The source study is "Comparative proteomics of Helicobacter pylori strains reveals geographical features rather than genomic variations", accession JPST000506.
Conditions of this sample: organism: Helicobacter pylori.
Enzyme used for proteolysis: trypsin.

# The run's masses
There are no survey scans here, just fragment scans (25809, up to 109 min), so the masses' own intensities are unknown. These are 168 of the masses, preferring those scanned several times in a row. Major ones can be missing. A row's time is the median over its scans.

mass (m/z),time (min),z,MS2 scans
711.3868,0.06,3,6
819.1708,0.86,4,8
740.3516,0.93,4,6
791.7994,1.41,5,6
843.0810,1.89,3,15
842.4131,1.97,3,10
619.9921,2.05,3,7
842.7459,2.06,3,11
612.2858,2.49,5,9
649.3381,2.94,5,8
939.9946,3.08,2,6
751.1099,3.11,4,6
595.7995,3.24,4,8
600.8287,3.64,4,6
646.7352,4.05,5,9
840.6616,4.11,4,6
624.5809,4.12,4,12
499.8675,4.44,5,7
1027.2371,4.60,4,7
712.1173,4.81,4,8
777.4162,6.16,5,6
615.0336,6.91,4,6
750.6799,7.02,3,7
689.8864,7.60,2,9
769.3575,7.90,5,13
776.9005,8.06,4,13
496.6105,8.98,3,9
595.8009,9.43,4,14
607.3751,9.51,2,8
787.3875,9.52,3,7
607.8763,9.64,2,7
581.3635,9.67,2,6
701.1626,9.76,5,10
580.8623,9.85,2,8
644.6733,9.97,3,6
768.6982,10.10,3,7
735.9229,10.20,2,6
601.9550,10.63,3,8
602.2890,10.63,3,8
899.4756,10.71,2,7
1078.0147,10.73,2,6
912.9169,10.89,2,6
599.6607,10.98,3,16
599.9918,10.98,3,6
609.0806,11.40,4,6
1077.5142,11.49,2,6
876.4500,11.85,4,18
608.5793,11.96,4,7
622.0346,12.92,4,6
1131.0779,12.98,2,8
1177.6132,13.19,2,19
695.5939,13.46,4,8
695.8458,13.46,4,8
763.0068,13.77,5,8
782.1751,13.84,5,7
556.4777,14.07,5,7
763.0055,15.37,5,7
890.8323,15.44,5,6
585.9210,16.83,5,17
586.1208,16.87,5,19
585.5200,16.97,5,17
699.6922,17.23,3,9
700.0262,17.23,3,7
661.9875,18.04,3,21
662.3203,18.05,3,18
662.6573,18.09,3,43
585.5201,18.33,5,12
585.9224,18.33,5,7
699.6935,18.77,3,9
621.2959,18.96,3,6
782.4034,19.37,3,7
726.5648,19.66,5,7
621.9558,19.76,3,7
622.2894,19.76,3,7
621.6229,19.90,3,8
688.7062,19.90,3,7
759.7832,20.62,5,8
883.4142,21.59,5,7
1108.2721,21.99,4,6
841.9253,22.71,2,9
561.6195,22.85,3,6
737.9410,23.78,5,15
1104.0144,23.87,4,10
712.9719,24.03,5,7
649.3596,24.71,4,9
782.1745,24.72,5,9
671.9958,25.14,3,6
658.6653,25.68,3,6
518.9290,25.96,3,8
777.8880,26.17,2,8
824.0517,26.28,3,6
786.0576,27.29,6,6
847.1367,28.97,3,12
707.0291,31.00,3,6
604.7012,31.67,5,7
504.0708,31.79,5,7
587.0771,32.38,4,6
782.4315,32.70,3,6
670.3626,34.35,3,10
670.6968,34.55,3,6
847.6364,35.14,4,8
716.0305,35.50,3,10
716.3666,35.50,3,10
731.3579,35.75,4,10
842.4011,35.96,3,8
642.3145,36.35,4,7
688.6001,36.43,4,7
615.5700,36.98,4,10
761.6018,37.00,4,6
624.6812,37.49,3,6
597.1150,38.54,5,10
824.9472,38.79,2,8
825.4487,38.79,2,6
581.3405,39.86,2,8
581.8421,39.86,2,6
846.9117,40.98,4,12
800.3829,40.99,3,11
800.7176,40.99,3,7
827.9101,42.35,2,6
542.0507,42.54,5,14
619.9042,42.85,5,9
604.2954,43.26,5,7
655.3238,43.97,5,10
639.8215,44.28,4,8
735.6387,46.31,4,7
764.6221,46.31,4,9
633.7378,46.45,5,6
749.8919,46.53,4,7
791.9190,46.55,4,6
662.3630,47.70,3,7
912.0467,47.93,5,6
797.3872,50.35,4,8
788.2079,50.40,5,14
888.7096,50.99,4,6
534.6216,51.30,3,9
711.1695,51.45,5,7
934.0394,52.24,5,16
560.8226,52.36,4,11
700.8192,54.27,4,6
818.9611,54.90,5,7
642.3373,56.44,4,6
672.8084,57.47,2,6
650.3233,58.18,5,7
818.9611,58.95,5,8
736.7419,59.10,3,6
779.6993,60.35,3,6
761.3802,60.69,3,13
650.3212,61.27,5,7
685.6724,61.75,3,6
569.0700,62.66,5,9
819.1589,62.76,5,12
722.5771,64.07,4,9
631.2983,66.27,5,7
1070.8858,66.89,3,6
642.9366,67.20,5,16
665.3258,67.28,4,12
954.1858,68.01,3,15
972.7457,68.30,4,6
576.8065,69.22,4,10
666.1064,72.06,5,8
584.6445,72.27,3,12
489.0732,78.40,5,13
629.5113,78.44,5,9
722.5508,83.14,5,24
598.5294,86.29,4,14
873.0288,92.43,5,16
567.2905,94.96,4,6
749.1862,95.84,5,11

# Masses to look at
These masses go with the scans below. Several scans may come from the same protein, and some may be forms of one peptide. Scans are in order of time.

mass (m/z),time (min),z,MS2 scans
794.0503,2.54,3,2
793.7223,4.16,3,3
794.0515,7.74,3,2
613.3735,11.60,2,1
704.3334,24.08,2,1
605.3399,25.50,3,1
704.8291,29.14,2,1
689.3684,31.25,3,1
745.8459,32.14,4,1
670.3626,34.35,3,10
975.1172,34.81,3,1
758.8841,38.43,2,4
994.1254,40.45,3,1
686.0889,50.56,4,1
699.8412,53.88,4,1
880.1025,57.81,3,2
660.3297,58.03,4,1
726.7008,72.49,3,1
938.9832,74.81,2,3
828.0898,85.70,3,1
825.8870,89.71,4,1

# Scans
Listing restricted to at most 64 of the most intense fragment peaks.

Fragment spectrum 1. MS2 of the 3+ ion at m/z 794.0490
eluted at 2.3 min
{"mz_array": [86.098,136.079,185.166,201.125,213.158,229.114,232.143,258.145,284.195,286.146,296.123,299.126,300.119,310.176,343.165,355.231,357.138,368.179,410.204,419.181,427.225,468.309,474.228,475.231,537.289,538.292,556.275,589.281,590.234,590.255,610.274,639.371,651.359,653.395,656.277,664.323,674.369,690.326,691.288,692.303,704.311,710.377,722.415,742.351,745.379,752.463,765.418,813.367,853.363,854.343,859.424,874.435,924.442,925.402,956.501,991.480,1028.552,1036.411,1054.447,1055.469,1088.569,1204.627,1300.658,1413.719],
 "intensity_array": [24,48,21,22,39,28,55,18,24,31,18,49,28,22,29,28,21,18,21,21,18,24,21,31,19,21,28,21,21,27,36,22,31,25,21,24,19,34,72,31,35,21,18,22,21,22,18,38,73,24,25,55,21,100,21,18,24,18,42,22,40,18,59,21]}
Potential peptides:
  LVAAINAVTSETGVEAYTDQN(+0.98)GR 0.98
Identified fragments: y2 (232.143), y4 (475.231), y5 (590.255), y6 (691.288), y8 (925.402), y9 (1054.447), b2 (213.158), b3 (284.195), b4 (355.231), b5 (468.309), b7 (653.395), b8 (752.463), a2 (185.166), internal TGV (258.145), immonium L/I (86.098)

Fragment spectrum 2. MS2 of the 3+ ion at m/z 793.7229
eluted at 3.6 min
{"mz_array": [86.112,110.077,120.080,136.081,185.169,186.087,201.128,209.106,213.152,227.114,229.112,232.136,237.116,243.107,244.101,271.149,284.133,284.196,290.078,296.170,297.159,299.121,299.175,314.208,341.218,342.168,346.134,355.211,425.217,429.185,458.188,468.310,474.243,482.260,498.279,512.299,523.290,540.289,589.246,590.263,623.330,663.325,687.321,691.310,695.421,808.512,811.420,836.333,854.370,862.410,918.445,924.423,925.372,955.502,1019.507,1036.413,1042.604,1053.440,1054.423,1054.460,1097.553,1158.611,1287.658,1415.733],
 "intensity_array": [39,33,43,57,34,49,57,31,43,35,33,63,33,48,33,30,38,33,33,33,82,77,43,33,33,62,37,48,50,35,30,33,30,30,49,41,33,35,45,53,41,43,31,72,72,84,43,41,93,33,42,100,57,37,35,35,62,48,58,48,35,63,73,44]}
Against scan 1, this peptide measures about 0.98 Da lighter. The peaks in common include that scan's b3, b5 and y2. Moved by the same mass: scan 1's y4 to 474.243, y8 to 924.423.
Potential peptides:
  LVAAINAVTSETGVEAYTDQNGR 0.90
Identified fragments: y2 (232.136), y4 (474.243), y8 (924.423), y9 (1053.440), b3 (284.196), b5 (468.310), y4-NH3(2+) (229.112), y7-NH3 (836.333), y9-NH3 (1036.413), a2 (185.169)

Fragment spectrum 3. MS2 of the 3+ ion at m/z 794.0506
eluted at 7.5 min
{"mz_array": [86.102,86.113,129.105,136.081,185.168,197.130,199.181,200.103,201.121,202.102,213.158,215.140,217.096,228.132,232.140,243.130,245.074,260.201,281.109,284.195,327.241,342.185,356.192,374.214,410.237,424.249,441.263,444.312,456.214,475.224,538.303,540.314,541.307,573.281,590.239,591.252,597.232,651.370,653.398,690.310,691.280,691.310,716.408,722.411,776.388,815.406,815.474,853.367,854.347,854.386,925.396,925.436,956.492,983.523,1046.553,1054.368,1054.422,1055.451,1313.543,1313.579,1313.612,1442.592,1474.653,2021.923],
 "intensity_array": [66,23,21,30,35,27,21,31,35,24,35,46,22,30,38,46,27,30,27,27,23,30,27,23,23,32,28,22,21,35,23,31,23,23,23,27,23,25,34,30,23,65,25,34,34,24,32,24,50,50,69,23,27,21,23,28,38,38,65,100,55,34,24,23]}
Same precursor as scan 1, but 5 min later. Recurring here: scan 1's b2, b3, b7, y2, y4 and y8.
Potential peptides:
  LVAAINAVTSETGVEAYTDQN(+0.98)GR 0.90
Identified fragments: y2 (232.140), y4 (475.224), y7 (854.347), y8 (925.396), b2 (213.158), b3 (284.195), b7 (653.398), a2 (185.168)

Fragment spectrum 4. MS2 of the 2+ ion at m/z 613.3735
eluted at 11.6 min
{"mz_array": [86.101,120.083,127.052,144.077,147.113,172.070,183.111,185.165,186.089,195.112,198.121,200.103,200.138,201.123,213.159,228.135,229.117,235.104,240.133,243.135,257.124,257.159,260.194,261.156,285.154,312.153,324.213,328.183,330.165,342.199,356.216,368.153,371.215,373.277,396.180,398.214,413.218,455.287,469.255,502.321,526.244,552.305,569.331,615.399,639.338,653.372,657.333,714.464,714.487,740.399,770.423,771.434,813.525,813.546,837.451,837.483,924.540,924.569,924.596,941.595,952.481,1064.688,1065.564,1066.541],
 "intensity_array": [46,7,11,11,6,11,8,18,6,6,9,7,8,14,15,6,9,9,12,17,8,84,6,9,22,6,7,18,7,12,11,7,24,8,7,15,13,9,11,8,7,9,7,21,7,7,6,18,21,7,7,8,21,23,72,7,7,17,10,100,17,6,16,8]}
Potential peptides:
  (+57.02)-NIQVVLELLK 0.85
  another sequence or form 0.15
Identified fragments: y1 (147.113), y2 (260.194), y3 (373.277), y4 (502.321), y5 (615.399), y6 (714.487), y7 (813.546), y8 (941.595), b1 (172.070), b2 (285.154), b3 (413.218), y8-NH3 (924.569), b3-NH3 (396.180), a1 (144.077), a2 (257.159), internal VLE (342.199), internal LEL (356.216), internal VLEL (455.287)

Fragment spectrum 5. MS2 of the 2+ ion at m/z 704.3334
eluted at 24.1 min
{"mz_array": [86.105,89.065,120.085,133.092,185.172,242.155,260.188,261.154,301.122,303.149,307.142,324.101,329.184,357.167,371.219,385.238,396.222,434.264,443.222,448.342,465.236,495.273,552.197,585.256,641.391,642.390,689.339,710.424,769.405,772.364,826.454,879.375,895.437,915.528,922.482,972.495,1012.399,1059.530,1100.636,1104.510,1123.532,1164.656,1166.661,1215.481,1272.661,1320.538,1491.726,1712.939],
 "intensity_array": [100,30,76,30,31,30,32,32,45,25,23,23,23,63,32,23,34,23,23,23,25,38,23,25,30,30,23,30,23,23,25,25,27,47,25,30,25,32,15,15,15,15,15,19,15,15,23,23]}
Potential peptides:
  NSFSDFLYSISK 0.90
Identified fragments: y4 (434.264), y8 (972.495), y9 (1059.530)

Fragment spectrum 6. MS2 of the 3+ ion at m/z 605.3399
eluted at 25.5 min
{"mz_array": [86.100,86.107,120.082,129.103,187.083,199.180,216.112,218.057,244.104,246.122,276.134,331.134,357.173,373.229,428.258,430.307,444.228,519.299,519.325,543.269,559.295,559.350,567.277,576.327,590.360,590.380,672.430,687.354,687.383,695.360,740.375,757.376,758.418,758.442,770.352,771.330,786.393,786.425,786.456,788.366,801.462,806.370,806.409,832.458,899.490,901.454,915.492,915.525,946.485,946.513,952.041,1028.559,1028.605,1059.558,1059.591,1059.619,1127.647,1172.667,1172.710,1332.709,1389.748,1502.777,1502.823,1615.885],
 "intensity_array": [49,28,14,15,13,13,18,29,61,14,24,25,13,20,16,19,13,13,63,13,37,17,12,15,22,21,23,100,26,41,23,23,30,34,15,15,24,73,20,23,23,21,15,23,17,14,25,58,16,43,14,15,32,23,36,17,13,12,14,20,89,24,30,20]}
Potential peptides:
  RIGTMQVLNELEGLLK 0.99
Identified fragments: y4 (430.307), y5 (559.350), y6 (672.430), y7 (801.462), y8 (915.525), y9 (1028.605), y10 (1127.647), b4 (428.258), b5 (559.295), b6 (687.354), b7 (786.425), y1-H2O (129.103), internal LNE (357.173)

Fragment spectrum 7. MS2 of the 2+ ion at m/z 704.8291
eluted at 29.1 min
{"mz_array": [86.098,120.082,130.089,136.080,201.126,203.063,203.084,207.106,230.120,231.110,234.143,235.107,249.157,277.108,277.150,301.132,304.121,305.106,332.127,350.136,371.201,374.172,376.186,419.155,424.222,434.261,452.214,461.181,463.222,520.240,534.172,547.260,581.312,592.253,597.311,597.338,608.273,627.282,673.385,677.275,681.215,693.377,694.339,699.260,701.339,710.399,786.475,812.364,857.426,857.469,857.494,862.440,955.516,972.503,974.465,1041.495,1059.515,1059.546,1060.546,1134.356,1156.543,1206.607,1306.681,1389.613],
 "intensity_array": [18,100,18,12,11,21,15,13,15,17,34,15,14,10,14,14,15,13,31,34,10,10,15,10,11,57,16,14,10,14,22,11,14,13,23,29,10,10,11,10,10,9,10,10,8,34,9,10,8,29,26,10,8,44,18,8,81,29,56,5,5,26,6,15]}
Relative to scan 5, this peptide measures about 0.99 Da heavier. Recurring here: scan 5's y4, y8 and y9.
Potential peptides:
  N(+0.98)SFSDFLYSISK 0.98
Identified fragments: y2 (234.143), y4 (434.261), y6 (710.399), y7 (857.469), y8 (972.503), y9 (1059.546), y10 (1206.607), b2 (203.063), b3 (350.136), b6 (699.260), y1-NH3 (130.089), y6-NH3 (693.377), b3-H2O (332.127), b4-H2O (419.155), internal SF (235.107), internal DFL (376.186), internal FLY (424.222), immonium L/I (86.098), immonium F (120.082)

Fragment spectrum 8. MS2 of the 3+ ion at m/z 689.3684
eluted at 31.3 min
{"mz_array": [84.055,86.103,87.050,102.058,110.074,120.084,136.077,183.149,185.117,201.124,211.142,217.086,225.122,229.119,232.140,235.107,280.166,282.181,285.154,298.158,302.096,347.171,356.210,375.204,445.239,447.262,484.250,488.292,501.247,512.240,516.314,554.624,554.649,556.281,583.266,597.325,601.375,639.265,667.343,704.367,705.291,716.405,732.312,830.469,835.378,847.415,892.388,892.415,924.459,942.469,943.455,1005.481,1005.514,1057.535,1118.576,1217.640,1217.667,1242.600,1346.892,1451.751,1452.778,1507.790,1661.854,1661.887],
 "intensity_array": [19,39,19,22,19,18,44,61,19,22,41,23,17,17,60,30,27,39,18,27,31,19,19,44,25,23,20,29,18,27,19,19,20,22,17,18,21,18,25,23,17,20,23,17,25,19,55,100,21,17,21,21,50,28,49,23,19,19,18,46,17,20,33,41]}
Potential peptides: no peptide assigned

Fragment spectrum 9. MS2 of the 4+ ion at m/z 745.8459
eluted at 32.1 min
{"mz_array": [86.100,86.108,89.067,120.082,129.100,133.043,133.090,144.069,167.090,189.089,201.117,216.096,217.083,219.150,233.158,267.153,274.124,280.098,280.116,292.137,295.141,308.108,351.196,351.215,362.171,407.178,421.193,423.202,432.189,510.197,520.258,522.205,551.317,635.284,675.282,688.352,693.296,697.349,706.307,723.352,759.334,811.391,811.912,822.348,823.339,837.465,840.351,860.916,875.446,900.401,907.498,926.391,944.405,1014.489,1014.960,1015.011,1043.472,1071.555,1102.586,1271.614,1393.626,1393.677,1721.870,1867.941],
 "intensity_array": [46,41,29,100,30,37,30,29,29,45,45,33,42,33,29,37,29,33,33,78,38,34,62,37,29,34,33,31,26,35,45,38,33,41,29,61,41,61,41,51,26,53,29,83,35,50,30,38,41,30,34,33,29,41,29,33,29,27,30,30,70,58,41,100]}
Potential peptides:
  DTGGSQFFLC(+57.02)FVDLPHLDGEH(+57.02)TVFGK 0.15
  DTGGSQFFLC(+57.02)FVDLPH(+57.02)LDGEHTVFGK 0.15
  another sequence or form 0.70
The site of the modification is ambiguous.
Identified fragments, assuming the first: y3 (351.196), y5 (551.317), y12 (1393.677), y12(2+) (697.349), y14(2+) (811.391), y16 (1867.941), y17(2+) (1014.489), b2 (217.083), b7 (693.296), b8 (840.351), y5-H2O(2+) (267.153), y12-H2O(2+) (688.352), b7-H2O (675.282), b8-H2O (822.348), b8-NH3 (823.339), a2 (189.089), internal TGG (216.096), internal FVD (362.171), internal C(+57.02)FV (407.178), internal FLC(+57.02) (421.193), internal QFF (423.202), internal LC(+57.02)FV (520.258), internal C(+57.02)FVD (522.205), immonium F (120.082), immonium C(cam) (133.043)

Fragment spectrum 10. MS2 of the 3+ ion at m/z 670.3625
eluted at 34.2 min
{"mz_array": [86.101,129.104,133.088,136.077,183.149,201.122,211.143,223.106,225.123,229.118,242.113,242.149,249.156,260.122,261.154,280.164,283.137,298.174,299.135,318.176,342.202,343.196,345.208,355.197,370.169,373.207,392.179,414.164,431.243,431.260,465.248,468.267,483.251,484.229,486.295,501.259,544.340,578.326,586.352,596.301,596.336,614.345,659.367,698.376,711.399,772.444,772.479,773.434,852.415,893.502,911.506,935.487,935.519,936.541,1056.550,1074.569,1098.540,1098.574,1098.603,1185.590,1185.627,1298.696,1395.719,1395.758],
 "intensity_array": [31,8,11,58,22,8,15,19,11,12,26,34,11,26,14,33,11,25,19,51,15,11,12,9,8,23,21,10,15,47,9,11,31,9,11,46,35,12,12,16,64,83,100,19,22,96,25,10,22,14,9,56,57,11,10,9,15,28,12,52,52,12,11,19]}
Potential peptides:
  LQTSAIPLSYYLDILGNK 0.99
Identified fragments: y2 (261.154), y3 (318.176), y4 (431.260), y5 (544.340), y6 (659.367), y7 (772.444), y8 (935.519), y8(2+) (468.267), y9 (1098.574), y10 (1185.627), y11 (1298.696), y12 (1395.758), y12(2+) (698.376), b2 (242.149), b3 (343.196), b5 (501.259), b6 (614.345), b7 (711.399), b9 (911.506), b10 (1074.569), b2-NH3 (225.123), b5-H2O (483.251), b5-NH3 (484.229), b6-H2O (596.336), b9-H2O (893.502), b10-H2O (1056.550), a6 (586.352), internal IP-CO (183.149), internal LS (201.122), internal IP (211.143), internal LD (229.118), internal TSA-H2O (242.113), internal TSA (260.122), internal PLS-H2O (280.164), internal PLS (298.174), internal LDI (342.202), internal TSAI (373.207), internal YLD (392.179), internal SYY (414.164), immonium Y (136.077)

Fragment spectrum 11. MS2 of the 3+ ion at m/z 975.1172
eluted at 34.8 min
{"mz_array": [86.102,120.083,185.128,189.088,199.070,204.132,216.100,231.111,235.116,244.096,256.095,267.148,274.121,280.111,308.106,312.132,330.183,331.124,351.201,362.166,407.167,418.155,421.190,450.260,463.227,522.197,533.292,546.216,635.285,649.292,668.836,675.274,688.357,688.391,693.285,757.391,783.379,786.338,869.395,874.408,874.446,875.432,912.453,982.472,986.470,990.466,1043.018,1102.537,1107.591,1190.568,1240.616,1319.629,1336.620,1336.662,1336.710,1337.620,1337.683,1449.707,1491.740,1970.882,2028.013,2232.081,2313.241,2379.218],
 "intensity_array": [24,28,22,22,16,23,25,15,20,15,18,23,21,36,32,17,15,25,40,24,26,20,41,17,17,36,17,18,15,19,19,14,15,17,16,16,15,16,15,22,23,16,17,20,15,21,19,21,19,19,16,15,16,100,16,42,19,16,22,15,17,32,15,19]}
Potential peptides:
  DTGGSQFFLC(+57.02)FVDLPHLDGEHTVFGK 0.90
Identified fragments: y2 (204.132), y3 (351.201), y6 (688.391), y8 (874.446), y10 (1102.537), y12 (1336.662), y12(2+) (668.836), b4 (331.124), b5 (418.155), b6 (546.216), b7 (693.285), y12-NH3 (1319.629), b2-H2O (199.070), b3-H2O (256.095), b7-H2O (675.274), a2 (189.088), internal FLC(+57.02) (421.190), internal DLPH (463.227), internal C(+57.02)FVD (522.197), internal PHLDGE (649.292), immonium F (120.083)

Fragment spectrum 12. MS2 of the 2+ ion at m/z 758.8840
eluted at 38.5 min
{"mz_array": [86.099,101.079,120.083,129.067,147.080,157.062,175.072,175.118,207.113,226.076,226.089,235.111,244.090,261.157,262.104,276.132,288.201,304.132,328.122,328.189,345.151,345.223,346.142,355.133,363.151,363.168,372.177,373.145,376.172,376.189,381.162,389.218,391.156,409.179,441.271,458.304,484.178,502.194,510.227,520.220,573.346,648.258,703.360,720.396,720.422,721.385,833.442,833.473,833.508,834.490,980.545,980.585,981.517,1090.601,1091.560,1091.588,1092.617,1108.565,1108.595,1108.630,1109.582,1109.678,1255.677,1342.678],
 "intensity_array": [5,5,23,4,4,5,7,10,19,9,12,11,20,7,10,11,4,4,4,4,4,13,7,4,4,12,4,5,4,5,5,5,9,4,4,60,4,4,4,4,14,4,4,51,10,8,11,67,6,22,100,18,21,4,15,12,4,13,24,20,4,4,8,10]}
Potential peptides:
  SSSFQFLFDLGLR 0.99
Identified fragments: y1 (175.118), y2 (288.201), y3 (345.223), y4 (458.304), y5 (573.346), y6 (720.396), y7 (833.473), y8 (980.545), y9 (1108.630), y10 (1255.677), b2 (175.072), b3 (262.104), b4 (409.179), b12 (1342.678), y6-NH3 (703.360), y9-H2O (1090.601), y9-NH3 (1091.588), b2-H2O (157.062), b3-H2O (244.090), b4-H2O (391.156), internal FL (261.157), internal FQ (276.132), internal QFL (389.218), immonium F (120.083)

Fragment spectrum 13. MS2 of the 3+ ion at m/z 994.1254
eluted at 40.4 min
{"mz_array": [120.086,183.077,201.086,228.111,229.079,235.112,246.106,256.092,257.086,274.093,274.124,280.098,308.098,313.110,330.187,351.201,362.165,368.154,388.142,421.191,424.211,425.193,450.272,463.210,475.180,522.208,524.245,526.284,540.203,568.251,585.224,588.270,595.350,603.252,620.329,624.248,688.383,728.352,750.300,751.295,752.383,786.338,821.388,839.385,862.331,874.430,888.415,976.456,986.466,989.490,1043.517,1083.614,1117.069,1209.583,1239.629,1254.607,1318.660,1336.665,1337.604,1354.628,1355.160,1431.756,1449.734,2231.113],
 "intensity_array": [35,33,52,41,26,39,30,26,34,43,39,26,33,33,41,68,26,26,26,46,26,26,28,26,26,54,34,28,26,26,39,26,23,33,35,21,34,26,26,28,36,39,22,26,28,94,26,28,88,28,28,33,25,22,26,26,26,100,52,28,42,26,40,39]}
Potential peptides:
  (+57.02)-DTGGSQFFLC(+57.02)FVDLPHLDGEHTVFGK 0.35
  another sequence or form 0.65
Identified fragments: y3 (351.201), y4 (450.272), y6 (688.383), y8 (874.430), y11 (1239.629), y12 (1336.665), y13 (1449.734), y19 (2231.113), b4 (388.142), b5 (475.180), b7 (750.300), y12-H2O (1318.660), y13-H2O (1431.756), b2-H2O (256.092), b3-H2O (313.110), b6-H2O (585.224), a2 (246.106), internal EHT (368.154), internal FLC(+57.02) (421.191)

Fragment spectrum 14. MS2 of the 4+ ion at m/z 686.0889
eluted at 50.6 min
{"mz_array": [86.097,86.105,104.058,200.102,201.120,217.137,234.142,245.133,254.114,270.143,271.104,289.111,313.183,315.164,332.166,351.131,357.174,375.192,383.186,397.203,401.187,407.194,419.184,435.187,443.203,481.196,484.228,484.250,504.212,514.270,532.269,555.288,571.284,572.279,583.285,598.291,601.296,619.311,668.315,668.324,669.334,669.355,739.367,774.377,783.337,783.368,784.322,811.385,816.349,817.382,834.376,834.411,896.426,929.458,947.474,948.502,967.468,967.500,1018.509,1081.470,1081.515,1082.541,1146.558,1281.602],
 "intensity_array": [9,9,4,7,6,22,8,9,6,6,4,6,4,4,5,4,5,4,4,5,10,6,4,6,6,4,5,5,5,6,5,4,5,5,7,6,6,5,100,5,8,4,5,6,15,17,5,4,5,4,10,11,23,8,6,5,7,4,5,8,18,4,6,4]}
Potential peptides:
  MLSSLSSQIAQISNSLNALDPSSYSK 0.99
Identified fragments: y2 (234.142), y3 (397.203), y4 (484.228), y6 (668.324), y7 (783.337), y8 (896.426), y9 (967.468), y10 (1081.515), y12 (1281.602), b2 (245.133), b3 (332.166), b5 (532.269), b6 (619.311), b8 (834.411), b9 (947.474), b10 (1018.509), b11 (1146.558), b4-H2O (401.187), b5-H2O (514.270), b6-H2O (601.296), b8-NH3 (817.382), b9-H2O (929.458), a2 (217.137), internal SNS-H2O (271.104), internal SNS (289.111), internal QIA (313.183), internal ISN (315.164), internal PSSY (435.187), immonium L/I (86.097)

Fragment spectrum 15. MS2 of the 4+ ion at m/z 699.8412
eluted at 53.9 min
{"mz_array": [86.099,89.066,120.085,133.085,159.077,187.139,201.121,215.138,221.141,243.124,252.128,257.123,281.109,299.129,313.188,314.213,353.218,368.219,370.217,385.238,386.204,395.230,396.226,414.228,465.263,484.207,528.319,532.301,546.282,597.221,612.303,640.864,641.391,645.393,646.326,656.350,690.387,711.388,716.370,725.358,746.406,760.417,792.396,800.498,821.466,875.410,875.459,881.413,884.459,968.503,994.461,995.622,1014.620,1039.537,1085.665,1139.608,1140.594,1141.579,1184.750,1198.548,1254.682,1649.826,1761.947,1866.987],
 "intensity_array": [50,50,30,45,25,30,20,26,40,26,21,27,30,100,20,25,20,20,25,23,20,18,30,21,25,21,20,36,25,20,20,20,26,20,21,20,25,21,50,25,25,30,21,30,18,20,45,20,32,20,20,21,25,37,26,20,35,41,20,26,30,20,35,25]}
Potential peptides:
  DAPQAVSNFVALAK(+57.02)EGFYDGLSFHR 0.10
  DAPQAVSNFVALAKE(+57.02)GFYDGLSFHR 0.10
  DAPQAVSNFVALAKEGFYD(+57.02)GLSFHR 0.10
  another sequence or form 0.70
The site of the modification is ambiguous.
Identified fragments, assuming the first: y4 (546.282), y6 (716.370), y8 (994.461), y10 (1198.548), y13(2+) (792.396), y15(2+) (884.459), y16 (1866.987), y15-H2O(2+) (875.459), a2 (159.077), immonium L/I (86.099)

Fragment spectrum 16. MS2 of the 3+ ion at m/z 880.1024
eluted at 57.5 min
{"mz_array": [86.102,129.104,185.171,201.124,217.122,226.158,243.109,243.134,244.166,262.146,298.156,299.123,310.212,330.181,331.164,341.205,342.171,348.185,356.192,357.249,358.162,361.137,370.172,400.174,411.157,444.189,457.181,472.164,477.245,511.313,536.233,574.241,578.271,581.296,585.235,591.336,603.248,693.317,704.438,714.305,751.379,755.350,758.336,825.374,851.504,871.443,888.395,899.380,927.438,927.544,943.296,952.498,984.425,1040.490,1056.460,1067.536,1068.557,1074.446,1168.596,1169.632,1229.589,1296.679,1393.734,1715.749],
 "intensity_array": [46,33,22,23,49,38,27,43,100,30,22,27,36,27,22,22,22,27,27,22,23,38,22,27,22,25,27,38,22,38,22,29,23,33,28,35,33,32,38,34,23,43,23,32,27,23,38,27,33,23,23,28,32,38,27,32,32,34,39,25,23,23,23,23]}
Potential peptides:
  TGSDELGLDLGGLNQTDTFISFIPK 0.90
Identified fragments: y2 (244.166), y3 (357.249), y6 (704.438), y7 (851.504), y11 (1296.679), b4 (361.137), b9 (888.395), y1-H2O (129.104), y2-H2O (226.158), b5-H2O (472.164), b8-H2O (755.350), b11-H2O (1040.490), internal LNQ (356.192), internal DEL (358.162)

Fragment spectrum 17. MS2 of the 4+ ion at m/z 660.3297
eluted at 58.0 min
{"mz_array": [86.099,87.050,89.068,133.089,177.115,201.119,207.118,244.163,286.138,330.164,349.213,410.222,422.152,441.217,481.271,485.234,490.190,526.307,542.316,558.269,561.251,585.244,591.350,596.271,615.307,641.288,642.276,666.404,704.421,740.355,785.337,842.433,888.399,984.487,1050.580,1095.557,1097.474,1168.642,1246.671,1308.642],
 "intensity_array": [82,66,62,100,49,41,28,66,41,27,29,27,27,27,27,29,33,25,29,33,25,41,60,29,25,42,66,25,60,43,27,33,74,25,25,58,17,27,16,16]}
The same neutral mass as scan 16, in a different charge state. The peaks in common include scan 16's b9, y2 and y6.
Potential peptides:
  TGSDELGLDLGGLNQTDTFISFIPK 0.60
  another sequence or form 0.40
Identified fragments: y2 (244.163), y5 (591.350), y6 (704.421), y10 (1168.642), b9 (888.399), b6-H2O (585.244), b7-H2O (642.276), internal GLD (286.138), immonium L/I (86.099)

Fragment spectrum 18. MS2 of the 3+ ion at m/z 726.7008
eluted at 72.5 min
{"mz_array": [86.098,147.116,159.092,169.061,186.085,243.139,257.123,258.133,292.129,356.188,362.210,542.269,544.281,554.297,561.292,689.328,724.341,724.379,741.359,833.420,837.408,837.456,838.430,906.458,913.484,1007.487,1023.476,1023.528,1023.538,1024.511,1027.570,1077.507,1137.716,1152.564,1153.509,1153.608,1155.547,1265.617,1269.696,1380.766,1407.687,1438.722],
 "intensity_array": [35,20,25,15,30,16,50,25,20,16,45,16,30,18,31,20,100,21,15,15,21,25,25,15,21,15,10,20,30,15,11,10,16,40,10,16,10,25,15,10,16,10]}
Potential peptides:
  ANALVDSEIIEWLYQASQK 0.90
Identified fragments: y3 (362.210), y5 (561.292), y7 (837.456), y8 (1023.528), y9 (1152.564), b2 (186.085), b3 (257.123), y5-NH3 (544.281), b2-NH3 (169.061), immonium L/I (86.098), immonium W (159.092)

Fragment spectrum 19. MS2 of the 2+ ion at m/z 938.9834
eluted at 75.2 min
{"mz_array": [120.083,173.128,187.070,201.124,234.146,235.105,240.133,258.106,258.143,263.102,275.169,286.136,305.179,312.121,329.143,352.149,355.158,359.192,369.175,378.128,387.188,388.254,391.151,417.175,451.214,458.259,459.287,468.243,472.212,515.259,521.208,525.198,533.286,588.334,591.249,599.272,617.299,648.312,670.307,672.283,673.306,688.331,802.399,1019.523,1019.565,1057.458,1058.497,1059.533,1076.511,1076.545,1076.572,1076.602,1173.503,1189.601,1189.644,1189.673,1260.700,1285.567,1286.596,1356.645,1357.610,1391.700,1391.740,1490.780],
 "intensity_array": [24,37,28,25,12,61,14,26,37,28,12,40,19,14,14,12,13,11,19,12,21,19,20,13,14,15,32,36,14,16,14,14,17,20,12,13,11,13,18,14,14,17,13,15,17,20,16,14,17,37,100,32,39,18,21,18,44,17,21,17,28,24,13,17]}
Potential peptides:
  SIGEVMAIGGNFLEALQK 0.99
Identified fragments: y2 (275.169), y3 (388.254), y4 (459.287), y5 (588.334), y9 (1019.565), y10 (1076.572), y11 (1189.644), y12 (1260.700), y13 (1391.740), y14 (1490.780), b2 (201.124), b3 (258.143), b4 (387.188), b6 (617.299), b7 (688.331), y10-NH3 (1059.533), b3-H2O (240.133), b4-H2O (369.175), b5-H2O (468.243), a2 (173.128), a4 (359.192), immonium F (120.083)

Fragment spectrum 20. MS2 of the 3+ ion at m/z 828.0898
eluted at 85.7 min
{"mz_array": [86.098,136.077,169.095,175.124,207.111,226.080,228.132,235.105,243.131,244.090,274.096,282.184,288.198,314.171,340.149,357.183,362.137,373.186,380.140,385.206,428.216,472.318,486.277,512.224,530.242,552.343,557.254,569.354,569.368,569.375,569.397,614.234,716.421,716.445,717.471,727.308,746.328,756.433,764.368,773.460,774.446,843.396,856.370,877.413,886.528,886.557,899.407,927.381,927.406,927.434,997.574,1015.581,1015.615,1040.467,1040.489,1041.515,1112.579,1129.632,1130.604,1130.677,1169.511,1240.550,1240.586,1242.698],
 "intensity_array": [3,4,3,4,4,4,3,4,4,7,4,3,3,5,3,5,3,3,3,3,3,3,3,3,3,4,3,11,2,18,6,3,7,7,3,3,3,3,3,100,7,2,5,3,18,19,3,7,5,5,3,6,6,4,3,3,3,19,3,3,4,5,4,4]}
Potential peptides:
  YAYSELEALEAINEIGFPAIIR 0.99
Identified fragments: y2 (288.198), y4 (472.318), y5 (569.375), y6 (716.445), y7 (773.460), y8 (886.557), y9 (1015.581), y10 (1129.632), y11 (1242.698), b2 (235.105), b5 (614.234), b7 (856.370), b8 (927.406), b9 (1040.489), b11 (1240.586), y5-NH3 (552.343), y7-NH3 (756.433), y9-H2O (997.574), a2 (207.111), a8 (899.407), internal PA (169.095), internal NE-H2O (226.080), internal IN (228.132), internal EL (243.131), internal NE (244.090), internal LEA (314.171), internal GFPA (373.186), internal ALEA (385.206), internal EAIN (428.216), immonium L/I (86.098), immonium Y (136.077)

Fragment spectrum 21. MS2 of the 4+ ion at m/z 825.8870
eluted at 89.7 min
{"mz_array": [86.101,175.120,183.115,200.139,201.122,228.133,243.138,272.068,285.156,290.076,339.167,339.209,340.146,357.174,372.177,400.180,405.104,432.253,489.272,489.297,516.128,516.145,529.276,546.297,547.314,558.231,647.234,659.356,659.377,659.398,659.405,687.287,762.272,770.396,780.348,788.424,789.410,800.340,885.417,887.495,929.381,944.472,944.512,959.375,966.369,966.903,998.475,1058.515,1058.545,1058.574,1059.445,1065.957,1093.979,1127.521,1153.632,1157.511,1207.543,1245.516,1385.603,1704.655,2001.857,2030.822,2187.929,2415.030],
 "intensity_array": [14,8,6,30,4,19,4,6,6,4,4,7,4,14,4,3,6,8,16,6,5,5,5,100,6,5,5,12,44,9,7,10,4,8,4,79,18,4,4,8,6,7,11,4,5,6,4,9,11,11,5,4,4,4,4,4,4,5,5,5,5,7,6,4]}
Potential peptides:
  NIEC(+57.02)EDIEEIEAHAYDVVLNGVELGGGSIR 0.90
Identified fragments: y1 (175.120), y4 (432.253), y5 (489.272), y6 (546.297), y7 (659.377), y8 (788.424), y9 (887.495), y10 (944.512), y11 (1058.545), b2 (228.133), b3 (357.174), b10 (1245.516), b21(2+) (1207.543), y6-NH3 (529.276), y12-H2O (1153.632), b3-H2O (339.167), b3-NH3 (340.146), a2 (200.139), internal SI (201.122), internal LNG (285.156), internal IEE (372.177), internal NGVE (400.180), internal C(+57.02)ED (405.104)

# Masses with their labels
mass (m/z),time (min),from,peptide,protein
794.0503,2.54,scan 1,LVAAINAVTSETGVEAYTDQN(+0.98)GR,a variant or close relative of flaA
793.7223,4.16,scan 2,LVAAINAVTSETGVEAYTDQNGR,a variant or close relative of flaA
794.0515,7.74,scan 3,LVAAINAVTSETGVEAYTDQN(+0.98)GR,a variant or close relative of flaA
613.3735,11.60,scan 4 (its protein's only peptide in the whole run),(+57.02)-NIQVVLELLK,dapD (rests on one peptide)
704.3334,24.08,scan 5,NSFSDFLYSISK,Outer membrane protein (A0ABD7CDV8)
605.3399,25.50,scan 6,RIGTMQVLNELEGLLK,priA
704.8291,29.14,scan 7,N(+0.98)SFSDFLYSISK,Outer membrane protein (A0ABD7CDV8)
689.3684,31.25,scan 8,no label,-
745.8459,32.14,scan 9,DTGGSQFFLC(+57.02)FVDLPHLDGEH(+57.02)TVFGK (only a guess),"ppiA, if the peptide is right"
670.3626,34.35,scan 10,LQTSAIPLSYYLDILGNK,Outer membrane protein (A0AB74KM56)
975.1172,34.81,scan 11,DTGGSQFFLC(+57.02)FVDLPHLDGEHTVFGK,ppiA
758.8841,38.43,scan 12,SSSFQFLFDLGLR,a variant or close relative of Outer membrane protein (A0AB74KM56)
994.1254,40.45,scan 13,(+57.02)-DTGGSQFFLC(+57.02)FVDLPHLDGEHTVFGK (only a guess),"ppiA, if the peptide is right"
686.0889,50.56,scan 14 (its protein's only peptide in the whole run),MLSSLSSQIAQISNSLNALDPSSYSK,Outer membrane beta-barrel protein (A0AB36KAF9) (rests on one peptide)
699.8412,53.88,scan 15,DAPQAVSNFVALAK(+57.02)EGFYDGLSFHR (only a guess),"a variant or close relative of ppiA, if the peptide is right"
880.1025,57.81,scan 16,TGSDELGLDLGGLNQTDTFISFIPK,CusA/CzcA family heavy metal efflux RND transporter (A0AAN1MWU2)
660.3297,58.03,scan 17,TGSDELGLDLGGLNQTDTFISFIPK (uncertain),"CusA/CzcA family heavy metal efflux RND transporter (A0AAN1MWU2), if the peptide is right"
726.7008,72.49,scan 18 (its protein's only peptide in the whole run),ANALVDSEIIEWLYQASQK,ppk (rests on one peptide)
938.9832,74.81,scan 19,SIGEVMAIGGNFLEALQK,carB
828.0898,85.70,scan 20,YAYSELEALEAINEIGFPAIIR,carB
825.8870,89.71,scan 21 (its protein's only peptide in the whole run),NIEC(+57.02)EDIEEIEAHAYDVVLNGVELGGGSIR,aspS (rests on one peptide)

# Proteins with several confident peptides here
- Scans 10 and 12: 2 peptides of Outer membrane protein (EGM89_03375, A0AB74KM56) or of its close relatives.
- Scans 19 and 20: 2 peptides of Carbamoyl phosphate synthase large chain (carB, A0A7K1P1C1). These scans cover residues 146-167 and 376-393 of its 1085 residues.